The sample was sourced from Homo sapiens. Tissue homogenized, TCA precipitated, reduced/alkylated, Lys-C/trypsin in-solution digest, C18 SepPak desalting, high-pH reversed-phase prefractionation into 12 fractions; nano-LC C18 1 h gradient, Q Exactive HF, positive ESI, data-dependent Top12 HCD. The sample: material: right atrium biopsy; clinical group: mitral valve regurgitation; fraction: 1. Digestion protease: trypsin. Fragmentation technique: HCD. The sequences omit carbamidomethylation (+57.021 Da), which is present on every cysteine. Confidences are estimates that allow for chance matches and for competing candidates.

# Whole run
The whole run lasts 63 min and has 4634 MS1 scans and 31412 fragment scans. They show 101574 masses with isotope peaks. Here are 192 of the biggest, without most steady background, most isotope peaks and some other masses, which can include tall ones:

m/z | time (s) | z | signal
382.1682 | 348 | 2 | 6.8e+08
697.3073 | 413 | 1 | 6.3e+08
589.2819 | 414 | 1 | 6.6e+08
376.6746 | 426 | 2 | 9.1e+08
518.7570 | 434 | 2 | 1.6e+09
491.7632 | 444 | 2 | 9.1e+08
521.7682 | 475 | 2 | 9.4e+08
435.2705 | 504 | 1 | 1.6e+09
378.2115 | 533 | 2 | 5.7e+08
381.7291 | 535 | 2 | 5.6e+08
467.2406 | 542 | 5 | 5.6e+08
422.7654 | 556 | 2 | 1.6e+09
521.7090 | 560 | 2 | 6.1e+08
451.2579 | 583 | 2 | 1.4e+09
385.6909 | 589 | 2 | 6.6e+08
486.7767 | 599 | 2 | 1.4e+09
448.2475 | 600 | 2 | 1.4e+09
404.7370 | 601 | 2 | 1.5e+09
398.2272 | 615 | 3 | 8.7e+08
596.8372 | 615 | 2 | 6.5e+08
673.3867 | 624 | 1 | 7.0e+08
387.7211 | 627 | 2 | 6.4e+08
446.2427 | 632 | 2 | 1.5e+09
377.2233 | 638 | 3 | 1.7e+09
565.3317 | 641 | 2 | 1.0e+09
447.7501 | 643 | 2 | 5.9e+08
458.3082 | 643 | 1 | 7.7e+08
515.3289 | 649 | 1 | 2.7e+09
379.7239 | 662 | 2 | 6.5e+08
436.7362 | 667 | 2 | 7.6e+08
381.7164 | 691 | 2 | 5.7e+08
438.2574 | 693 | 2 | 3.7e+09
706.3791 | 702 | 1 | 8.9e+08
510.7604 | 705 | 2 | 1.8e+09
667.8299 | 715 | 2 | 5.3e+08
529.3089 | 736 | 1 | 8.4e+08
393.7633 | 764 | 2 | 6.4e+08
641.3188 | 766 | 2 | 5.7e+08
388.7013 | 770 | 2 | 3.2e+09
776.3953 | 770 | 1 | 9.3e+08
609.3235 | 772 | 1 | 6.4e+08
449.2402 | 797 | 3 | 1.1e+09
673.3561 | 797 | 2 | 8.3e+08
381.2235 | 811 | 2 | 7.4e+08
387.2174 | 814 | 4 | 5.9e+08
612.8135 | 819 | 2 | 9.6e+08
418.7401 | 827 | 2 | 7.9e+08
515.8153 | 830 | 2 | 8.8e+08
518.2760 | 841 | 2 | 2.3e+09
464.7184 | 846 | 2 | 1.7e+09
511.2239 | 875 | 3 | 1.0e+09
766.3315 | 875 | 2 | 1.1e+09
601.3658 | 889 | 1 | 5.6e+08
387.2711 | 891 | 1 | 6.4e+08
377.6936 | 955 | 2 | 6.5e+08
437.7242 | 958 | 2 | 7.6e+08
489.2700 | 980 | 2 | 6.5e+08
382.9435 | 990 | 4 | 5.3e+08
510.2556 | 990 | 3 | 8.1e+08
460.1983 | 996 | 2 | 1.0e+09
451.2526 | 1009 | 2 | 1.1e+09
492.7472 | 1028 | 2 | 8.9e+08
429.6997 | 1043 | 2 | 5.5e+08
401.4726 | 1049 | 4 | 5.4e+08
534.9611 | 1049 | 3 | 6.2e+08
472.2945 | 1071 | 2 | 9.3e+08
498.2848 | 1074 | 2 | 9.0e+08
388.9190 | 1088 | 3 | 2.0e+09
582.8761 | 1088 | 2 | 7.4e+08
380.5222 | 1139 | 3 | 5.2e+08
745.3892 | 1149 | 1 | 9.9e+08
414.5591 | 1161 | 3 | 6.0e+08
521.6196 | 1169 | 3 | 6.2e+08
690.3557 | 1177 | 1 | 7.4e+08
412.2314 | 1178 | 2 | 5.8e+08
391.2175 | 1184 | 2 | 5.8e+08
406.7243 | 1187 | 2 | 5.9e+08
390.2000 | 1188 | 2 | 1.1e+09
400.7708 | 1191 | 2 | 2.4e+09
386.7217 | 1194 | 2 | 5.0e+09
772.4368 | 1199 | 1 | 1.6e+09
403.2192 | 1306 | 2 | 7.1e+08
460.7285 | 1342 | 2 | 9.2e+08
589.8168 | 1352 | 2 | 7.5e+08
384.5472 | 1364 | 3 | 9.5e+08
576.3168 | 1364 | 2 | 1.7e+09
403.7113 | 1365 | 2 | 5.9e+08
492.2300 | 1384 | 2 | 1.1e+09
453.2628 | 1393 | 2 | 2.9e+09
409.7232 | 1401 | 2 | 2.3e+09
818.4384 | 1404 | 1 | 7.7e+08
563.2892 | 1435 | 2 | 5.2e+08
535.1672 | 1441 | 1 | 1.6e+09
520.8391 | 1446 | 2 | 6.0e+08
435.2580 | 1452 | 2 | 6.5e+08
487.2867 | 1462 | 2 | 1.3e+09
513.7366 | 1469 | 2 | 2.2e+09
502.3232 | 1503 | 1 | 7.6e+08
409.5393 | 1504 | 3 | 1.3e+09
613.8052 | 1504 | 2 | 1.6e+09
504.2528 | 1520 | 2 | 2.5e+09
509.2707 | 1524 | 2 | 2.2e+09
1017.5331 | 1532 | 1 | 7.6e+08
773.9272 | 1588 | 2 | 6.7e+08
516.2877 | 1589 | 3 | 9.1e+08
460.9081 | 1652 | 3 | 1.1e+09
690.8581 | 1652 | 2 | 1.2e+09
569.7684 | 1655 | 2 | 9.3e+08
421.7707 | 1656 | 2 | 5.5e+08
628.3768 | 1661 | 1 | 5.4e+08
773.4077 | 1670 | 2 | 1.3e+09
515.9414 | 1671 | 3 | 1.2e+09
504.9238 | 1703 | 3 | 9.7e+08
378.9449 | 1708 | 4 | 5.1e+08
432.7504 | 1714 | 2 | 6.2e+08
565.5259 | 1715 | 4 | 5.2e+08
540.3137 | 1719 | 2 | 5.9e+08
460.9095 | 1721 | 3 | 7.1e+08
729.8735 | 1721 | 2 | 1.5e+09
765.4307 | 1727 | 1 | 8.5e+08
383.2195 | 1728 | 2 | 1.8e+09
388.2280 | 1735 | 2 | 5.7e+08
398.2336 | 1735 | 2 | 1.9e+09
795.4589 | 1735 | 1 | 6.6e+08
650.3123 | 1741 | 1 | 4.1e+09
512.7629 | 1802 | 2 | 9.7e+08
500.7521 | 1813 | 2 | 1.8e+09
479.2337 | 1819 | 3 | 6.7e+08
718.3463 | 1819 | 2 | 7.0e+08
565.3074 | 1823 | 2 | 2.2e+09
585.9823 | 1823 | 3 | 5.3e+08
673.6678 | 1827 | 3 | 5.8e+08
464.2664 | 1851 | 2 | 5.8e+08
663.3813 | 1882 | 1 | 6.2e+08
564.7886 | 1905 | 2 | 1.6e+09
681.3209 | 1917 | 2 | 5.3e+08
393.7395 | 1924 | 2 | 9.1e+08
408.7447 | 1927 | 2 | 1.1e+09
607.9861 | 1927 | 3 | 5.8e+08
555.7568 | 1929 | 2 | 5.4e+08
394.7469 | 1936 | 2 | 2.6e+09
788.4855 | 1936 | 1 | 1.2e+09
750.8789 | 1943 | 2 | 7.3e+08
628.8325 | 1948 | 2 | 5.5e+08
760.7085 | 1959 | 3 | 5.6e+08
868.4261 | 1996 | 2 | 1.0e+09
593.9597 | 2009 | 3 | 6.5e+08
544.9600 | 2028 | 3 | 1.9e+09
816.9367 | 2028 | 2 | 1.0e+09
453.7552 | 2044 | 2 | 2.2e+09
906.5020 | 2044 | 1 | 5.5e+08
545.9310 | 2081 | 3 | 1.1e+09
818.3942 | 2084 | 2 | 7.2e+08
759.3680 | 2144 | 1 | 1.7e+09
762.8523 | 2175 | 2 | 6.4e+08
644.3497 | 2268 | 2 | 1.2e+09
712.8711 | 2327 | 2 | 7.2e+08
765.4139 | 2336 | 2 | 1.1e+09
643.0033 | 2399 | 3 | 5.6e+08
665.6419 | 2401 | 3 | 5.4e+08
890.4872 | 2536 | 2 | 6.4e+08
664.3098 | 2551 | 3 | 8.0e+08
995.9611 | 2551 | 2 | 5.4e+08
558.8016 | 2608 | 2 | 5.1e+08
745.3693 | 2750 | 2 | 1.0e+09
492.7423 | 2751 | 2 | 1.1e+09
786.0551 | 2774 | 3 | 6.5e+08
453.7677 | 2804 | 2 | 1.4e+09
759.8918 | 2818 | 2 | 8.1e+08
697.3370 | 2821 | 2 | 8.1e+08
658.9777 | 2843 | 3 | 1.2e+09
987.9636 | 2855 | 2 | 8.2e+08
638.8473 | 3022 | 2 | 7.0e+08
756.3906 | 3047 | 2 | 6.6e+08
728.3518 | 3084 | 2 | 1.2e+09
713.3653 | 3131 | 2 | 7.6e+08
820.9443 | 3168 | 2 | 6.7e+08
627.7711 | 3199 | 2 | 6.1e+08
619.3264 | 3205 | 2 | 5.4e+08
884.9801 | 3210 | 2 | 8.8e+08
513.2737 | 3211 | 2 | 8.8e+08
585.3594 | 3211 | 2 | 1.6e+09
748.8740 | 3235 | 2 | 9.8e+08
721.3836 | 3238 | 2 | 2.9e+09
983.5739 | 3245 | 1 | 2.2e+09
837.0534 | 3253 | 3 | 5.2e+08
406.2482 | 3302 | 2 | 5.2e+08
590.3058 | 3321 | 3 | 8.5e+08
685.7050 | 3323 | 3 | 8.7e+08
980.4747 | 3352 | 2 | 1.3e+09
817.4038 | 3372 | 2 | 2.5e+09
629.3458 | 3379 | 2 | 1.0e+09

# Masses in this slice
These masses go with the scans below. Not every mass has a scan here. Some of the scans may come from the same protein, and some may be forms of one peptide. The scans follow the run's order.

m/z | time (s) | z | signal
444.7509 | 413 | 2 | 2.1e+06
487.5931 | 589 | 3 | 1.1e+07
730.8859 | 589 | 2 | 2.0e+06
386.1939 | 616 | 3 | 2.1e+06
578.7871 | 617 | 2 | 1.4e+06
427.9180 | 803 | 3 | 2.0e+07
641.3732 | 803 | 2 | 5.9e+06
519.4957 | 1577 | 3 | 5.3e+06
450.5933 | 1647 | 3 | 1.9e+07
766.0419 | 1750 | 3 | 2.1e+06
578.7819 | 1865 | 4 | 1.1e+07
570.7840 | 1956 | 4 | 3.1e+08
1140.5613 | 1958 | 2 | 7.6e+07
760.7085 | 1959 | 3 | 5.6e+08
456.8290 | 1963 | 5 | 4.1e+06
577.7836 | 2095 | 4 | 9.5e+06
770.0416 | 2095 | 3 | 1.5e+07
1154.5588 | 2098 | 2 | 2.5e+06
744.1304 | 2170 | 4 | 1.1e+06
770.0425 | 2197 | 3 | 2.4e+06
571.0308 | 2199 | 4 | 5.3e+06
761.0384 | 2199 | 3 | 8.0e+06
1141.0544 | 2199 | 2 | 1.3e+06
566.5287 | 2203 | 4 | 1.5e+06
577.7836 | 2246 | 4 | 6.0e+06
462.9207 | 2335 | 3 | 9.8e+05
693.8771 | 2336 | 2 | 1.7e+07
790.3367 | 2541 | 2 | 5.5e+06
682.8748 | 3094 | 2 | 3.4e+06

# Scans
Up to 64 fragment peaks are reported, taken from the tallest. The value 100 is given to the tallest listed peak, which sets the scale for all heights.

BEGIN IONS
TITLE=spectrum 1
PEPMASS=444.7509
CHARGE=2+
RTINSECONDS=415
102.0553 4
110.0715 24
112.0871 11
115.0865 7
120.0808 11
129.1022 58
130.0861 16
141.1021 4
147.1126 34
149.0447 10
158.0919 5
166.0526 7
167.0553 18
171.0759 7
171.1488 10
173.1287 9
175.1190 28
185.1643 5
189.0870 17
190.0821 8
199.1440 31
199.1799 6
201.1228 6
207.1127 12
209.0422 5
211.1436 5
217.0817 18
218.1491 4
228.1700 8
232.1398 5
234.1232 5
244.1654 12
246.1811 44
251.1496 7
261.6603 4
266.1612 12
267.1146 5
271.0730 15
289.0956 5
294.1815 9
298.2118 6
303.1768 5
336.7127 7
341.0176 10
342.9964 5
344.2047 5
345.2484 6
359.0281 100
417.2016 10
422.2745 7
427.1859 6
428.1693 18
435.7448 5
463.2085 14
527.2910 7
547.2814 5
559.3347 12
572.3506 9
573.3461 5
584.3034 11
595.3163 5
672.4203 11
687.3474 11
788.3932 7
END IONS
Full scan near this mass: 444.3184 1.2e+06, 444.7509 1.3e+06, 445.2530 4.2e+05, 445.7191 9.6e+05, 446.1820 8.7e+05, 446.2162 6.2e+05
Rank 1: SELHKFK
ID confidence: 98%
Protein: Septin-8 (SEPTIN8, Q92599)
Fragment assignments: 102.0553 (E immonium); 110.0715 (H immonium); 120.0808 (F immonium); 129.1022 (y1-H2O); 130.0861 (y1-NH3); 147.1126 (y1); 189.0870 (a2); 217.0817 (b2); 294.1815 (y2); 336.7127 (y5++); 422.2745 (y3); 435.7448 (p-H2O++); 559.3347 (y4); 595.3163 (b5); 672.4203 (y5)

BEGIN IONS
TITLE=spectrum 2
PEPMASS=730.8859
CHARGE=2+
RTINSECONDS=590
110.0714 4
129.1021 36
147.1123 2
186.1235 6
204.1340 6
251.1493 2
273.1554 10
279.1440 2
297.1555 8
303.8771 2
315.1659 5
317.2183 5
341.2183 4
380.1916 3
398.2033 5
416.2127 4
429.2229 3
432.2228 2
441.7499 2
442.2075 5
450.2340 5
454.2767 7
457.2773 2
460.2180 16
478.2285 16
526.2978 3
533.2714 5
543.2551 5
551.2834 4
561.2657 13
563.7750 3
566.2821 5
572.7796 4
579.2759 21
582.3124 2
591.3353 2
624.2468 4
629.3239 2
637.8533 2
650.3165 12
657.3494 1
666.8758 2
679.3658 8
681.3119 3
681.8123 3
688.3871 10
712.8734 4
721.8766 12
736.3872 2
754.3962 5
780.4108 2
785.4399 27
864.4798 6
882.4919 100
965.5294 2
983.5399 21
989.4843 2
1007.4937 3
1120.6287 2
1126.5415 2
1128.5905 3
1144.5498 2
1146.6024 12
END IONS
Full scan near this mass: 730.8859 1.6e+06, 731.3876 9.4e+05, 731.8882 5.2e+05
Rank 1: EGKYTPPPHHIGK
ID confidence: 99%
Protein: NADH dehydrogenase [ubiquinone] iron-sulfur protein 5 (NDUFS5, O43920)
Fragment assignments: 110.0714 (H immonium); 129.1021 (y1-H2O); 147.1123 (y1); 186.1235 (y2-H2O); 204.1340 (y2); 251.1493 (int HI); 297.1555 (b3-H2O); 315.1659 (b3); 317.2183 (y3); 429.2229 (int PPPH); 441.7499 (y8++); 450.2340 (a4); 454.2767 (y4); 460.2180 (b4-H2O); 478.2285 (b4); 551.2834 (a5); 561.2657 (b5-H2O); 563.7750 (b10-H2O++); 566.2821 (int PPPHH); 572.7796 (b10++); 579.2759 (b5); 582.3124 (int PPHHI); 591.3353 (y5); 629.3239 (b11++); 637.8533 (y11++); 679.3658 (int PPPHHI); 688.3871 (y6); 721.8766 (p-H2O++); 785.4399 (y7); 882.4919 (y8); 965.5294 (y9-H2O); 983.5399 (y9); 989.4843 (b9-H2O); 1007.4937 (b9); 1126.5415 (b10-H2O); 1128.5905 (y10-H2O); 1144.5498 (b10); 1146.6024 (y10)

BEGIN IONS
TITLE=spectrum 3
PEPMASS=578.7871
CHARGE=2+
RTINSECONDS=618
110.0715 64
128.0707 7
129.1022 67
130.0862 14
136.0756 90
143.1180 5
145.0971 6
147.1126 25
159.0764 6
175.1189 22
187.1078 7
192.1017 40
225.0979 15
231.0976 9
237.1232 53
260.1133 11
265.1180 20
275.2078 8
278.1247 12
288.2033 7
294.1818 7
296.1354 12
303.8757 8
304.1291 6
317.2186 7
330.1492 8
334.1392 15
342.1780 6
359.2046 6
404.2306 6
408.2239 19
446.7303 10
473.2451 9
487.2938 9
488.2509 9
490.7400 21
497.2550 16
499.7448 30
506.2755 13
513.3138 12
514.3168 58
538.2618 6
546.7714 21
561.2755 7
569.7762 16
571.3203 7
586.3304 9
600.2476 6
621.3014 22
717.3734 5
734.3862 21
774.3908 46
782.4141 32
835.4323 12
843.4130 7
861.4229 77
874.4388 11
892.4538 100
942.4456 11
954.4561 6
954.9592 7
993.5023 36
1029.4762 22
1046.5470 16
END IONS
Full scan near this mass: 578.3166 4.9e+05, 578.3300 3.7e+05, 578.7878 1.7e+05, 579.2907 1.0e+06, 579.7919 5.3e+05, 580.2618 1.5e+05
Rank 1: YTGTLDCAKK
ID confidence: 99%
Protein: Mitochondrial carnitine/acylcarnitine carrier protein (SLC25A20, O43772)
Fragment assignments: 129.1022 (y1-H2O); 130.0862 (y1-NH3); 136.0756 (Y immonium); 147.1126 (y1); 237.1232 (a2); 265.1180 (b2); 275.2078 (y2); 304.1291 (b3-H2O); 446.7303 (y8++); 488.2509 (y9-H2O++); 497.2550 (y9++); 506.2755 (y4); 569.7762 (p-H2O++); 621.3014 (y5); 734.3862 (y6); 835.4323 (y7); 874.4388 (y8-H2O); 892.4538 (y8); 993.5023 (y9)
Likely interfering peptide: KSCPNPGEIR (2+), giving 175.1189 (y1); 288.2033 (y2); 571.3203 (y5); 782.4141 (y7); 942.4456 (y8); 1029.4762 (y9)

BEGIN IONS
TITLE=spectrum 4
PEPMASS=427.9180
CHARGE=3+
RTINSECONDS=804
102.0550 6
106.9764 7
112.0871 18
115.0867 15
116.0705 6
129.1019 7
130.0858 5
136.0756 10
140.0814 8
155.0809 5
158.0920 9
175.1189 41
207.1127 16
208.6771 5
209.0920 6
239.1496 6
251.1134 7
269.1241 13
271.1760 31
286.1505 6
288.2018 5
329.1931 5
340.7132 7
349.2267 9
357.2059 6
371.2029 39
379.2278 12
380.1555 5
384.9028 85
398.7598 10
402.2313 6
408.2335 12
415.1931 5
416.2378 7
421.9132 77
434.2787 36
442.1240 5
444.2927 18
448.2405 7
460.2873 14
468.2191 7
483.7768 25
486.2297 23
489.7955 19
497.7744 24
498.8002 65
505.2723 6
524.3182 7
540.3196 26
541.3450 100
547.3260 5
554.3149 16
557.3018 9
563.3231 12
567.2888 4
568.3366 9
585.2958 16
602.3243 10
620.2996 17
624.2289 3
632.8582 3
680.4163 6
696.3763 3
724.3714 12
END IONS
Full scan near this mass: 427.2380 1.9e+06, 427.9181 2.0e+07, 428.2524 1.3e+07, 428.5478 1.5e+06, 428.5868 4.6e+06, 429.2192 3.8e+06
Rank 1: EREAVRPGVLR
ID confidence: 99%
Protein: 2-aminoethanethiol dioxygenase (ADO, Q96SZ5)
Fragment assignments: 102.0550 (a1); 112.0871 (R-NH3 immonium); 155.0809 (int PG); 158.0920 (y1-NH3); 175.1189 (y1); 269.1241 (b2-NH3); 271.1760 (y5++); 286.1505 (b2); 288.2018 (y2); 340.7132 (y6-NH3++); 349.2267 (y6++); 371.2029 (b6++); 384.9028 (y10+++); 398.7598 (y7++); 415.1931 (b3); 421.9132 (p-H2O+++); 434.2787 (y8++); 444.2927 (y4); 448.2405 (b8++); 468.2191 (b4-H2O); 486.2297 (b4); 489.7955 (y9-H2O++); 497.7744 (b9++); 498.8002 (y9++); 524.3182 (y5-NH3); 541.3450 (y5); 554.3149 (b10++); 557.3018 (a5); 567.2888 (b5-H2O); 568.3366 (y10-NH3++); 585.2958 (b5); 680.4163 (y6-NH3); 724.3714 (b6-NH3)

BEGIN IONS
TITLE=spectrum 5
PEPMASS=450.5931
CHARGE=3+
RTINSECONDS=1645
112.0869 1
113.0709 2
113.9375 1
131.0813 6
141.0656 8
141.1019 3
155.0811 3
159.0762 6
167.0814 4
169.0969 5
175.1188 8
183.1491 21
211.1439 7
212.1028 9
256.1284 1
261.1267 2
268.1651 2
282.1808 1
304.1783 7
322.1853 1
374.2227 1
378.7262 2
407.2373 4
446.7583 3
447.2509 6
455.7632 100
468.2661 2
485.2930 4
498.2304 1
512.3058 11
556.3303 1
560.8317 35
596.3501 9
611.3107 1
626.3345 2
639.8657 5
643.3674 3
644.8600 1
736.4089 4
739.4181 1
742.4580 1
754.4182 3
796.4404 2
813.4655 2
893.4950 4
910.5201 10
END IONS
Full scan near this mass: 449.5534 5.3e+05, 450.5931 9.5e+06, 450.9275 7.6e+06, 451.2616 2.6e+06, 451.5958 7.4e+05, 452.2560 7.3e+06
Rank 1: unassigned

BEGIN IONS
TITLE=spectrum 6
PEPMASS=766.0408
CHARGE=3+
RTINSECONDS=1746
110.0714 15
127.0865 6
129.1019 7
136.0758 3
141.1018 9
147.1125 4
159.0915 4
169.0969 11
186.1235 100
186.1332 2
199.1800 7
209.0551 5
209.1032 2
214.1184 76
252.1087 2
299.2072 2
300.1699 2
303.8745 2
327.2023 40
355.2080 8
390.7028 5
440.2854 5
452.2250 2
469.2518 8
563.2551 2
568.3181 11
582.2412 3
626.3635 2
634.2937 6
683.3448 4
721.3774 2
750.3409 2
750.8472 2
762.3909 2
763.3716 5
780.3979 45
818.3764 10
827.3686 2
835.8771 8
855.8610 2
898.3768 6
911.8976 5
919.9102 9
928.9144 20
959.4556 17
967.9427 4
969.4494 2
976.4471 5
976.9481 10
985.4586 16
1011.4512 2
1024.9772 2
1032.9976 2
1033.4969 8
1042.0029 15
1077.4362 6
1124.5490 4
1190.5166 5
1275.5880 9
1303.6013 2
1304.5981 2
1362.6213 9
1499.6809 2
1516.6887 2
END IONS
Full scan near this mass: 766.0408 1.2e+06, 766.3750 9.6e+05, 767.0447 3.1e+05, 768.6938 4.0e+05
Rank 1: no reliable match

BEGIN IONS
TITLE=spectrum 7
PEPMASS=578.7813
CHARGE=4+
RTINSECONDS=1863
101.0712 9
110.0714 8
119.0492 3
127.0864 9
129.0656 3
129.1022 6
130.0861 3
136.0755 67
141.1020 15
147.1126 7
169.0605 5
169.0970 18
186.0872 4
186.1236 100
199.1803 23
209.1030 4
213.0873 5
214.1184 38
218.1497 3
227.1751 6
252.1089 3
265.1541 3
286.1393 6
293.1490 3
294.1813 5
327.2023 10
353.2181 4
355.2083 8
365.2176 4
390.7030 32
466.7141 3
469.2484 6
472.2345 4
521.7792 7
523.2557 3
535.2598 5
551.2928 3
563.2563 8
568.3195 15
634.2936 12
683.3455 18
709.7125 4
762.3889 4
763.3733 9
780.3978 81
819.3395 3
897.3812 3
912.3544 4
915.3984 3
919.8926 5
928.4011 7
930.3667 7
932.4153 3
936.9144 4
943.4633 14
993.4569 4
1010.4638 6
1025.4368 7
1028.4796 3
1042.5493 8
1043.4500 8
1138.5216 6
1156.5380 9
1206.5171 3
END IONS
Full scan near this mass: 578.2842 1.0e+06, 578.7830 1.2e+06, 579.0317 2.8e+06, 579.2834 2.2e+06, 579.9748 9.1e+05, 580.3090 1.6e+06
Rank 1: NVIIW[+31.9898]GNHSSTQYPDVNHAK
ID confidence: 80%
Protein: Malate dehydrogenase, cytoplasmic (MDH1, P40925), if the peptide is right
Fragment assignments: 101.0712 (Q immonium); 110.0714 (H immonium); 129.1022 (y1-H2O); 130.0861 (y1-NH3); 136.0755 (Y immonium); 147.1126 (y1); 186.1236 (a2); 199.1803 (int II-CO); 209.1030 (int HA); 213.0873 (int PD); 214.1184 (b2); 218.1497 (y2); 227.1751 (int II); 252.1089 (int NH); 327.2023 (b3); 355.2083 (y3); 390.7030 (y7++); 469.2484 (y4); 472.2345 (y8++); 551.2928 (y5-NH3); 563.2563 (int PDVNH); 568.3195 (y5); 634.2936 (int PDVNHA); 683.3455 (y6); 762.3889 (y7-H2O); 763.3733 (y7-NH3); 780.3978 (y7); 928.4011 (y16-NH3++); 936.9144 (y16++); 943.4633 (y8); 993.4569 (y17++)

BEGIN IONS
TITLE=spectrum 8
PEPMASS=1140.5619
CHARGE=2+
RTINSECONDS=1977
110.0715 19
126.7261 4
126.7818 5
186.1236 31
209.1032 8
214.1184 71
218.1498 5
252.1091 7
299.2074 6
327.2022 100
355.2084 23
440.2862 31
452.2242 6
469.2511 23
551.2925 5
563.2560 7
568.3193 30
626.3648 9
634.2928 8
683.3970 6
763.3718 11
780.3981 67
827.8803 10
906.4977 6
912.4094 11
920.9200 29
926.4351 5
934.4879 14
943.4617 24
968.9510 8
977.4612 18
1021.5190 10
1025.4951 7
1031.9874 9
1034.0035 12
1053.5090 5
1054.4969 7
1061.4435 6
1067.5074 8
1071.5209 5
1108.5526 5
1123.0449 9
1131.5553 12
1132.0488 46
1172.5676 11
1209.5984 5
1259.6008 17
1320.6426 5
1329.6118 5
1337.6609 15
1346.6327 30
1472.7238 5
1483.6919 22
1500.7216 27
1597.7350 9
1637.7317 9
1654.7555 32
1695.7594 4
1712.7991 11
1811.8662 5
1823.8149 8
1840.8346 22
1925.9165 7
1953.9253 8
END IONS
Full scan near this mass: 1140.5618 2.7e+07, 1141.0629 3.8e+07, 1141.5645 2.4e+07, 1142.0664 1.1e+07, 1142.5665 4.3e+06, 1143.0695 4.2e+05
Rank 1: NVIIWGNHSSTQYPDVNHAK
ID confidence: 99%
Protein: Malate dehydrogenase, cytoplasmic (MDH1, P40925)
Fragment assignments: 110.0715 (H immonium); 186.1236 (a2); 209.1032 (int HA); 214.1184 (b2); 218.1498 (y2); 252.1091 (int NH); 299.2074 (a3); 327.2022 (b3); 355.2084 (y3); 440.2862 (b4); 452.2242 (y4-NH3); 469.2511 (y4); 551.2925 (y5-NH3); 563.2560 (int PDVNH); 568.3193 (y5); 626.3648 (b5); 634.2928 (int PDVNHA); 763.3718 (y7-NH3); 780.3981 (y7); 827.8803 (y15++); 906.4977 (a8); 912.4094 (y16-NH3++); 920.9200 (y16++); 926.4351 (y8-NH3); 934.4879 (b8); 943.4617 (y8); 968.9510 (y17-NH3++); 977.4612 (y17++); 1021.5190 (b9); 1025.4951 (y18-NH3++); 1031.9874 (b18++); 1034.0035 (y18++); 1053.5090 (y9-H2O); 1054.4969 (y9-NH3); 1067.5074 (b19++); 1071.5209 (y9); 1108.5526 (b10); 1131.5553 (p-H2O++); 1132.0488 (p-NH3++); 1172.5676 (y10); 1209.5984 (b11); 1259.6008 (y11); 1320.6426 (b12-NH3); 1329.6118 (y12-NH3); 1337.6609 (b12); 1346.6327 (y12); 1472.7238 (a13); 1483.6919 (y13); 1500.7216 (b13); 1597.7350 (y14); 1637.7317 (y15-NH3); 1654.7555 (y15); 1695.7594 (b15-NH3); 1712.7991 (b15); 1811.8662 (b16); 1823.8149 (y16-NH3); 1840.8346 (y16); 1925.9165 (b17); 1953.9253 (y17)

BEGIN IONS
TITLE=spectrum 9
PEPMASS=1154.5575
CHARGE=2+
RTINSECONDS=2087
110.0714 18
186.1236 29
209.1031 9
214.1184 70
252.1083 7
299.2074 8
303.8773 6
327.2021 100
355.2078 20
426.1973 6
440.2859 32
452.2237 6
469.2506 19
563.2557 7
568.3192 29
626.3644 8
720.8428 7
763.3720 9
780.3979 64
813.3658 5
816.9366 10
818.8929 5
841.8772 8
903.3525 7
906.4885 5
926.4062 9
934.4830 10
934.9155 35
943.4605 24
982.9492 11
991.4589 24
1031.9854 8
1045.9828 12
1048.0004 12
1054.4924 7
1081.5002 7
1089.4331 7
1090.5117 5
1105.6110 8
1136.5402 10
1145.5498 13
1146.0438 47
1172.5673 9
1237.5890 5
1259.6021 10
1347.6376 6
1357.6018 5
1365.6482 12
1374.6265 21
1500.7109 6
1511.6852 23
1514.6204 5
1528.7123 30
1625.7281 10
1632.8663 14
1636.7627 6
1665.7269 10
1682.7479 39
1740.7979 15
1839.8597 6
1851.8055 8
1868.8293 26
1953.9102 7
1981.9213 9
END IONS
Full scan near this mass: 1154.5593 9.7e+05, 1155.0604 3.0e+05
Relative to scan 8, this peptide measures about 27.99 Da heavier. Recurring here: scan 8's b8, y3, y4, y5, y7, y8, y10 and y11. Shifted by that mass: scan 8's b10 to 1136.5402, b11 to 1237.5890, b12 to 1365.6482, b13 to 1528.7123, b15 to 1740.7979.
Rank 1: NVIIWGNHS[+27.9949]STQYPDVNHAK
ID confidence: 85%
Close rivals: NVIIWGNHSS[+27.9949]TQYPDVNHAK (5%)
The fragments leave the site open.
Protein: Malate dehydrogenase, cytoplasmic (MDH1, P40925)
Fragment assignments for the leading candidate: 110.0714 (H immonium); 186.1236 (a2); 209.1031 (int HA); 214.1184 (b2); 252.1083 (int NH); 299.2074 (a3); 327.2021 (b3); 355.2078 (y3); 426.1973 (int PDVN); 440.2859 (b4); 452.2237 (y4-NH3); 469.2506 (y4); 563.2557 (int PDVNH); 568.3192 (y5); 626.3644 (b5); 763.3720 (y7-NH3); 780.3979 (y7); 813.3658 (y14++); 841.8772 (y15++); 906.4885 (a8); 926.4062 (y16-NH3++); 934.4830 (b8); 934.9155 (y16++); 943.4605 (y8); 982.9492 (y17-NH3++); 991.4589 (y17++); 1045.9828 (b18++); 1048.0004 (y18++); 1054.4924 (y9-NH3); 1081.5002 (b19++); 1136.5402 (b10); 1145.5498 (p-H2O++); 1146.0438 (p-NH3++); 1172.5673 (y10); 1237.5890 (b11); 1259.6021 (y11); 1347.6376 (b12-H2O); 1357.6018 (y12-NH3); 1365.6482 (b12); 1374.6265 (y12); 1500.7109 (a13); 1511.6852 (y13); 1528.7123 (b13); 1625.7281 (y14); 1665.7269 (y15-NH3); 1682.7479 (y15); 1740.7979 (b15); 1839.8597 (b16); 1851.8055 (y16-NH3); 1868.8293 (y16); 1953.9102 (b17); 1981.9213 (y17)

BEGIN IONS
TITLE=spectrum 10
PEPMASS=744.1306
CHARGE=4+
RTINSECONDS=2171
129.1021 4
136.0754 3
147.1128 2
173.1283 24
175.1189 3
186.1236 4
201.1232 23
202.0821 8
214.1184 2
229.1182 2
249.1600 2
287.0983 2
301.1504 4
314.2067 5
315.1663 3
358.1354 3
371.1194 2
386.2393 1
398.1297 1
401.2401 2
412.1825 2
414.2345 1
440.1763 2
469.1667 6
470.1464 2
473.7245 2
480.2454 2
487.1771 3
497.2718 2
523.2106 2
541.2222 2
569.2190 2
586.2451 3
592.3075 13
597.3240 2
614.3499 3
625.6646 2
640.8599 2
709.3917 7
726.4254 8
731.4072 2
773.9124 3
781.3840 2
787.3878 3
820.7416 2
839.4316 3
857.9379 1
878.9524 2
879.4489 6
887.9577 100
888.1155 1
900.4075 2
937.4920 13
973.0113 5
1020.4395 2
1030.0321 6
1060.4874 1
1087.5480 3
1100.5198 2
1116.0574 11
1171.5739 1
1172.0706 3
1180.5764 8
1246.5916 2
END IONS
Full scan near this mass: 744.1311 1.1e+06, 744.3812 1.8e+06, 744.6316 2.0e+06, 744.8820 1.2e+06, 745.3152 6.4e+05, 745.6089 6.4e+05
Rank 1: SLLSNVEGDNAVPMQ[+0.9840]HNNRPTQPLKGR
ID confidence: 95%
Protein: Carbonic anhydrase 1 (CA1, P00915)
Fragment assignments: 173.1283 (a2); 175.1189 (y1); 186.1236 (int KG); 201.1232 (b2); 202.0821 (int SN); 214.1184 (int NV); 229.1182 (int VE); 287.0983 (int GDN); 301.1504 (int SNV); 314.2067 (b3); 315.1663 (int LSN); 358.1354 (int GDNA); 401.2401 (b4); 414.2345 (int LSNV); 497.2718 (b5-H2O); 592.3075 (y15+++); 597.3240 (b6-NH3); 614.3499 (b6); 640.8599 (y11++); 709.3917 (y12++); 773.9124 (y13++); 787.3878 (y21+++); 839.4316 (y14++); 878.9524 (y15-H2O++); 879.4489 (y15-NH3++); 887.9577 (y15++); 937.4920 (y16++); 973.0113 (y17++); 1030.0321 (y18++); 1087.5480 (y19++); 1100.5198 (b11); 1116.0574 (y20++); 1171.5739 (y21-H2O++); 1172.0706 (y21-NH3++); 1180.5764 (y21++)

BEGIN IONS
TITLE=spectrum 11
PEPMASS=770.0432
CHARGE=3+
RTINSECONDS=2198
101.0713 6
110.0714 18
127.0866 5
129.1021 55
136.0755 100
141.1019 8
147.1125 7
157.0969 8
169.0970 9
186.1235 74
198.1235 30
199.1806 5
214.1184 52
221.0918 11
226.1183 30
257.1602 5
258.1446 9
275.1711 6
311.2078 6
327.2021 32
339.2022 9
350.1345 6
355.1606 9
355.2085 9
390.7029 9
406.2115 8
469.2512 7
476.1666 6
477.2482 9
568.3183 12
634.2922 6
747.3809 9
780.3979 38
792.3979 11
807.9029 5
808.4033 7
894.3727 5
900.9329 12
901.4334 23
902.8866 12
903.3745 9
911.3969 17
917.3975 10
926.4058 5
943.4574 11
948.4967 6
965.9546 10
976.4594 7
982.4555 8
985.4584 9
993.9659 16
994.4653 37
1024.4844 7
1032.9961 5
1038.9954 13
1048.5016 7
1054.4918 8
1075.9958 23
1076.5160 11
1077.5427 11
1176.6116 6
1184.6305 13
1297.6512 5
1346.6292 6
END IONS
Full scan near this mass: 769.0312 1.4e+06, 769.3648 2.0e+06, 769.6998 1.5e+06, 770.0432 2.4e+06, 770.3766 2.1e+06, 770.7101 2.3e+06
Rank 1: no reliable match

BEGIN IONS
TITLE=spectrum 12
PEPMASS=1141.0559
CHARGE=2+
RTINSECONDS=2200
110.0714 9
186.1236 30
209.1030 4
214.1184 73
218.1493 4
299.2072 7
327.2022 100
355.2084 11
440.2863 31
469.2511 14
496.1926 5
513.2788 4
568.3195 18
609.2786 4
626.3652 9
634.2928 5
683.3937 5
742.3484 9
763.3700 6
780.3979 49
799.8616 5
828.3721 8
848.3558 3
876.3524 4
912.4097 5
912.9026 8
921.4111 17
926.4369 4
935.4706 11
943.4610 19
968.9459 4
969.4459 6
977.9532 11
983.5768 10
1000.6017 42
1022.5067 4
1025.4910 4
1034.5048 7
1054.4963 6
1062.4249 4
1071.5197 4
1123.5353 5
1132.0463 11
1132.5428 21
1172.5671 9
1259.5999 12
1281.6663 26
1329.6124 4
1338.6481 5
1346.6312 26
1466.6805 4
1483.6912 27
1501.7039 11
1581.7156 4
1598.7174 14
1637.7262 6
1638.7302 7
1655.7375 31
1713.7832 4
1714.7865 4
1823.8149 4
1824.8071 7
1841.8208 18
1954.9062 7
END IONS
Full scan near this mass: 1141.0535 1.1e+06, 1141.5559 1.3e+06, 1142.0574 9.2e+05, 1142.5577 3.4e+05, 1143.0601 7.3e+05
Compared with scan 8, this peptide measures about 0.99 Da heavier. Shared peaks include scan 8's y5, y7, y8, y9, y10, y11, y12 and y13. Moved by the same mass: scan 8's b8 to 935.4706, b9 to 1022.5067, b12 to 1338.6481, b13 to 1501.7039, b15 to 1713.7832.
Rank 1: NVIIWGN[+0.9840]HSSTQYPDVNHAK
ID confidence: 99%
Protein: Malate dehydrogenase, cytoplasmic (MDH1, P40925)
Fragment assignments: 110.0714 (H immonium); 186.1236 (a2); 209.1030 (int HA); 214.1184 (b2); 218.1493 (y2); 299.2072 (a3); 327.2022 (b3); 355.2084 (y3); 440.2863 (b4); 469.2511 (y4); 496.1926 (int WGN[+0.9840]H); 568.3195 (y5); 626.3652 (b5); 634.2928 (int PDVNHA); 742.3484 (y13++); 763.3700 (y7-NH3); 780.3979 (y7); 799.8616 (y14++); 828.3721 (y15++); 912.4097 (y16-H2O++); 912.9026 (y16-NH3++); 921.4111 (y16++); 926.4369 (y8-NH3); 935.4706 (b8); 943.4610 (y8); 968.9459 (y17-H2O++); 969.4459 (y17-NH3++); 977.9532 (y17++); 1022.5067 (b9); 1025.4910 (y18-H2O++); 1034.5048 (y18++); 1054.4963 (y9-NH3); 1071.5197 (y9); 1132.0463 (p-H2O++); 1132.5428 (p-NH3++); 1172.5671 (y10); 1259.5999 (y11); 1329.6124 (y12-NH3); 1338.6481 (b12); 1346.6312 (y12); 1483.6912 (y13); 1501.7039 (b13); 1598.7174 (y14); 1637.7262 (y15-H2O); 1638.7302 (y15-H2O iso1); 1655.7375 (y15); 1713.7832 (b15); 1714.7865 (b15 iso1); 1823.8149 (y16-H2O); 1824.8071 (y16-H2O iso1); 1841.8208 (y16); 1954.9062 (y17)

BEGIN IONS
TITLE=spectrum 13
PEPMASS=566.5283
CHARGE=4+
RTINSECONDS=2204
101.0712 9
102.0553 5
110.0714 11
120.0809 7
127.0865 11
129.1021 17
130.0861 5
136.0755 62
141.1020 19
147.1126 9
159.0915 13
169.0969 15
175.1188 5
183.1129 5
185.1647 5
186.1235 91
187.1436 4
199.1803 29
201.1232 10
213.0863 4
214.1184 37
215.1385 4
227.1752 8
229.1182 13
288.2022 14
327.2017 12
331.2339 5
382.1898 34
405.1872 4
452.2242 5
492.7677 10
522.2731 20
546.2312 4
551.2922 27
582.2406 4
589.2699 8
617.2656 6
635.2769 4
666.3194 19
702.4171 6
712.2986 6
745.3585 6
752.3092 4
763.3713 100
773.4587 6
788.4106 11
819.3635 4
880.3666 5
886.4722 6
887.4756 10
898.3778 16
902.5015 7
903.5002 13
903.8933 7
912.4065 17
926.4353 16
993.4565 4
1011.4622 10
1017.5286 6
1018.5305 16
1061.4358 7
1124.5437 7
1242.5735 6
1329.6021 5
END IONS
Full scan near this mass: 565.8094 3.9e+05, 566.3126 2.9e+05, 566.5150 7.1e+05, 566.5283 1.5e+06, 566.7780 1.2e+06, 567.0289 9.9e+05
Compared with scan 8, the neutral mass is about 17.03 Da lighter. Recurring here: scan 8's b2 and b3. Moved by the same mass: that scan's y4 to 452.2242, y5 to 551.2922, y7 to 763.3713, y8 to 926.4353, y11 to 1242.5735.
Rank 1: NVIIWGNHSSTQYPDVN[-17.0265]HAK
ID confidence: 55%
Protein: Malate dehydrogenase, cytoplasmic (MDH1, P40925), if the peptide is right
Fragment assignments: 101.0712 (Q immonium); 110.0714 (H immonium); 129.1021 (y1-H2O); 130.0861 (y1-NH3); 136.0755 (Y immonium); 147.1126 (y1); 159.0915 (W immonium); 186.1235 (a2); 199.1803 (int II-CO); 201.1232 (y2-NH3); 213.0863 (int PD); 214.1184 (b2); 227.1752 (int II); 327.2017 (b3); 382.1898 (y7++); 405.1872 (int VN[-17.0265]HA); 452.2242 (y4); 546.2312 (int PDVN[-17.0265]H); 551.2922 (y5); 617.2656 (int PDVN[-17.0265]HA); 666.3194 (y6); 745.3585 (y7-H2O); 763.3713 (y7); 819.3635 (y15++); 903.8933 (y16-NH3++); 912.4065 (y16++); 926.4353 (y8); 1242.5735 (y11); 1329.6021 (y12)

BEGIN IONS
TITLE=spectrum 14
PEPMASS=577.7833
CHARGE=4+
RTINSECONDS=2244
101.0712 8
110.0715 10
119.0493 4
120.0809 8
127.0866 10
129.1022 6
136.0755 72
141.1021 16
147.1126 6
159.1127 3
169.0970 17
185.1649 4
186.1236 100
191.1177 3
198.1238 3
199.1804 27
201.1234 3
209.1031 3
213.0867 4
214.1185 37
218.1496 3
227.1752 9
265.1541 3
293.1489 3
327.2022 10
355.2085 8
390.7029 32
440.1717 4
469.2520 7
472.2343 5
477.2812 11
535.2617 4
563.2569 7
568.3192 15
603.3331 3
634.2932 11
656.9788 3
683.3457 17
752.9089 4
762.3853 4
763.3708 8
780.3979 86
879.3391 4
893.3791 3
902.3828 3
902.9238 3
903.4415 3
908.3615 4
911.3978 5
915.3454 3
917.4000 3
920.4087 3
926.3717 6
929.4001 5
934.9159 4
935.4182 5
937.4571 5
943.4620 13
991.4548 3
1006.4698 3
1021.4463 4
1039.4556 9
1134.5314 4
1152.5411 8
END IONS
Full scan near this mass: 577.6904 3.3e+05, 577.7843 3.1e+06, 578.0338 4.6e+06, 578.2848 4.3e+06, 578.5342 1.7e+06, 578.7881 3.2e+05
Rank 1: NVIIWGNHS[+27.9949]STQYPDVNHAK
ID confidence: 35%
Close rivals: NVIIWGNHSS[+27.9949]TQYPDVNHAK (35%); NVIIWGNHSST[+27.9949]QYPDVNHAK (20%)
The fragments leave the site open.
Protein: Malate dehydrogenase, cytoplasmic (MDH1, P40925)
Fragment assignments for the leading candidate: 101.0712 (Q immonium); 110.0715 (H immonium); 129.1022 (y1-H2O); 136.0755 (Y immonium); 147.1126 (y1); 186.1236 (a2); 199.1804 (int II-CO); 201.1234 (y2-NH3); 209.1031 (int HA); 213.0867 (int PD); 214.1185 (b2); 218.1496 (y2); 227.1752 (int II); 327.2022 (b3); 355.2085 (y3); 390.7029 (y7++); 469.2520 (y4); 472.2343 (y8++); 563.2569 (int PDVNH); 568.3192 (y5); 634.2932 (int PDVNHA); 683.3457 (y6); 762.3853 (y7-H2O); 763.3708 (y7-NH3); 780.3979 (y7); 934.9159 (y16++); 935.4182 (y16++ iso1); 943.4620 (y8); 991.4548 (y17++)

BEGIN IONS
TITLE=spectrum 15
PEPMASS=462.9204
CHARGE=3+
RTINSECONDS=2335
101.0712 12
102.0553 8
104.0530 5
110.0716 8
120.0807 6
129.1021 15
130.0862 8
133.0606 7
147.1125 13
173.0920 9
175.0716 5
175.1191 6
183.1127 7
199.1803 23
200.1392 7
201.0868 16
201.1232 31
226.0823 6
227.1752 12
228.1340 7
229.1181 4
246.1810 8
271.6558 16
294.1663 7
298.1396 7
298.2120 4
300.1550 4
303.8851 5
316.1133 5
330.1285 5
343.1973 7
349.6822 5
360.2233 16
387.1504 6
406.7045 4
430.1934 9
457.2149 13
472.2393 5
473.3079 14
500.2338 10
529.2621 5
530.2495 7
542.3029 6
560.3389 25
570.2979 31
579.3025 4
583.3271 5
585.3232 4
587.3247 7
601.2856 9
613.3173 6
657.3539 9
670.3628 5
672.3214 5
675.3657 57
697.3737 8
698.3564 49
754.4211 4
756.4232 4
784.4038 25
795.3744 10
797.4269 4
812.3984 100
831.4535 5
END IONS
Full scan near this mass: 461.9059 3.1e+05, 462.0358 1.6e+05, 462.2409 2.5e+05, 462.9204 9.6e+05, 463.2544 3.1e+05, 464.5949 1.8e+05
Rank 1: LIAEEGVDSLNVK
ID confidence: 99%
Protein: Mitochondrial proton/calcium exchanger protein (LETM1, O95202)
Fragment assignments: 102.0553 (E immonium); 129.1021 (y1-H2O); 130.0862 (y1-NH3); 147.1125 (y1); 199.1803 (a2); 227.1752 (b2); 246.1810 (y2); 298.2120 (b3); 316.1133 (int EEG); 330.1285 (int AEE); 343.1973 (y3-NH3); 360.2233 (y3); 387.1504 (int AEEG); 430.1934 (int DSLN); 472.2393 (y9-NH3++); 473.3079 (y4); 560.3389 (y5); 585.3232 (a6); 613.3173 (b6); 657.3539 (y6-H2O); 675.3657 (y6); 756.4232 (y7-H2O); 831.4535 (y8)

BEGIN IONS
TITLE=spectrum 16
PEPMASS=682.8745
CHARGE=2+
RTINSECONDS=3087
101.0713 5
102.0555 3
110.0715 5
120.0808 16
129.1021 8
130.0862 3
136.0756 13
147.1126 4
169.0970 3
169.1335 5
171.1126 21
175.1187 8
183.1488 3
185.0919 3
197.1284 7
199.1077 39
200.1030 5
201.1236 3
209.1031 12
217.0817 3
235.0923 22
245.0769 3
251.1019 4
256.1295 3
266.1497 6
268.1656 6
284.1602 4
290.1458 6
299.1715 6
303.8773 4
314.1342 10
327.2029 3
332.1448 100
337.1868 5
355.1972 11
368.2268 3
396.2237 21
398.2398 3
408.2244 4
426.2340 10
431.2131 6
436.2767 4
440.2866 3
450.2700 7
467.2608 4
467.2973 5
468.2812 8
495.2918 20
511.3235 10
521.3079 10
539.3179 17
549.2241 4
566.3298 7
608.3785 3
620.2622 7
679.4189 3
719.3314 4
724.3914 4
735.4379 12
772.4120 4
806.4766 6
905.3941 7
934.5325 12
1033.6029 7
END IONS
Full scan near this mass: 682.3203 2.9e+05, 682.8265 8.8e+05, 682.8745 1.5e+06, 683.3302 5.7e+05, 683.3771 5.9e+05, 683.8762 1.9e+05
Rank 1: APSVALPVAQVPTD
ID confidence: 99%
Protein: Heat shock protein beta-6 (HSPB6, O14558)
Fragment assignments: 101.0713 (Q immonium); 169.0970 (b2); 169.1335 (int PV-CO); 171.1126 (int VA); 185.0919 (int PS); 197.1284 (int PV); 199.1077 (int PT); 200.1030 (int AQ); 217.0817 (y2-H2O); 235.0923 (y2); 256.1295 (b3); 266.1497 (int PSV-H2O); 268.1656 (int PVA); 284.1602 (int PSV); 299.1715 (int VAQ); 314.1342 (y3-H2O); 327.2029 (a4); 332.1448 (y3); 337.1868 (b4-H2O); 355.1972 (b4); 396.2237 (int PVAQ); 398.2398 (a5); 408.2244 (b5-H2O); 426.2340 (b5); 431.2131 (y4); 468.2812 (int PSVAL); 495.2918 (int PVAQV); 511.3235 (a6); 521.3079 (b6-H2O); 539.3179 (b6); 735.4379 (b8); 806.4766 (b9); 934.5325 (b10); 1033.6029 (b11)

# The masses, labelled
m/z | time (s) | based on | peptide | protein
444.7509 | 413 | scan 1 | SELHKFK | SEPTIN8
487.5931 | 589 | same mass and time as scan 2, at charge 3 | EGKYTPPPHHIGK | NDUFS5
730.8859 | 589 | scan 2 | EGKYTPPPHHIGK | NDUFS5
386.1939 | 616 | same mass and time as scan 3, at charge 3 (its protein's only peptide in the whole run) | YTGTLDCAKK | SLC25A20 (rests on one peptide)
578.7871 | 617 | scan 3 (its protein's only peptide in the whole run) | YTGTLDCAKK | SLC25A20 (rests on one peptide)
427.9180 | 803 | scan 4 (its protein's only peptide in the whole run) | EREAVRPGVLR | ADO (rests on one peptide)
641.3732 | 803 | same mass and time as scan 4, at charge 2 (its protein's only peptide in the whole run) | EREAVRPGVLR | ADO (rests on one peptide)
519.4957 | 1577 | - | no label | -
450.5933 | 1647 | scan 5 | no label | -
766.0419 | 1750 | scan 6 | no label | -
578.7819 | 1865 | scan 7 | NVIIW[+31.9898]GNHSSTQYPDVNHAK (uncertain) | MDH1, if the peptide is right
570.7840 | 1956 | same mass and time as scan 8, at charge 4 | NVIIWGNHSSTQYPDVNHAK | MDH1
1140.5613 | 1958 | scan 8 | NVIIWGNHSSTQYPDVNHAK | MDH1
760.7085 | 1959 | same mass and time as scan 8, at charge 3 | NVIIWGNHSSTQYPDVNHAK | MDH1
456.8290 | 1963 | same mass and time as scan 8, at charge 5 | NVIIWGNHSSTQYPDVNHAK | MDH1
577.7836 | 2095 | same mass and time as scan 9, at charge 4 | NVIIWGNHS[+27.9949]STQYPDVNHAK (site uncertain) | MDH1
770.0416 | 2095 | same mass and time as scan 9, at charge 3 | NVIIWGNHS[+27.9949]STQYPDVNHAK (site uncertain) | MDH1
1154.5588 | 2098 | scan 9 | NVIIWGNHS[+27.9949]STQYPDVNHAK (site uncertain) | MDH1
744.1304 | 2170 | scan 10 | SLLSNVEGDNAVPMQ[+0.9840]HNNRPTQPLKGR | CA1
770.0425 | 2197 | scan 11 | no label | -
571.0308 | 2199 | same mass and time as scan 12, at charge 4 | NVIIWGN[+0.9840]HSSTQYPDVNHAK | MDH1
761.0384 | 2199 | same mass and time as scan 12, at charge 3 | NVIIWGN[+0.9840]HSSTQYPDVNHAK | MDH1
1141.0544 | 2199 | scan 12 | NVIIWGN[+0.9840]HSSTQYPDVNHAK | MDH1
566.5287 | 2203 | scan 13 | NVIIWGNHSSTQYPDVN[-17.0265]HAK (uncertain) | MDH1, if the peptide is right
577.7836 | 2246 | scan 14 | NVIIWGNHS[+27.9949]STQYPDVNHAK (site uncertain) | MDH1
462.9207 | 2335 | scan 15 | LIAEEGVDSLNVK | LETM1
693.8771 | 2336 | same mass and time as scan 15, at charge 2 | LIAEEGVDSLNVK | LETM1
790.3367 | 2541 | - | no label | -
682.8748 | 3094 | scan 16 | APSVALPVAQVPTD | HSPB6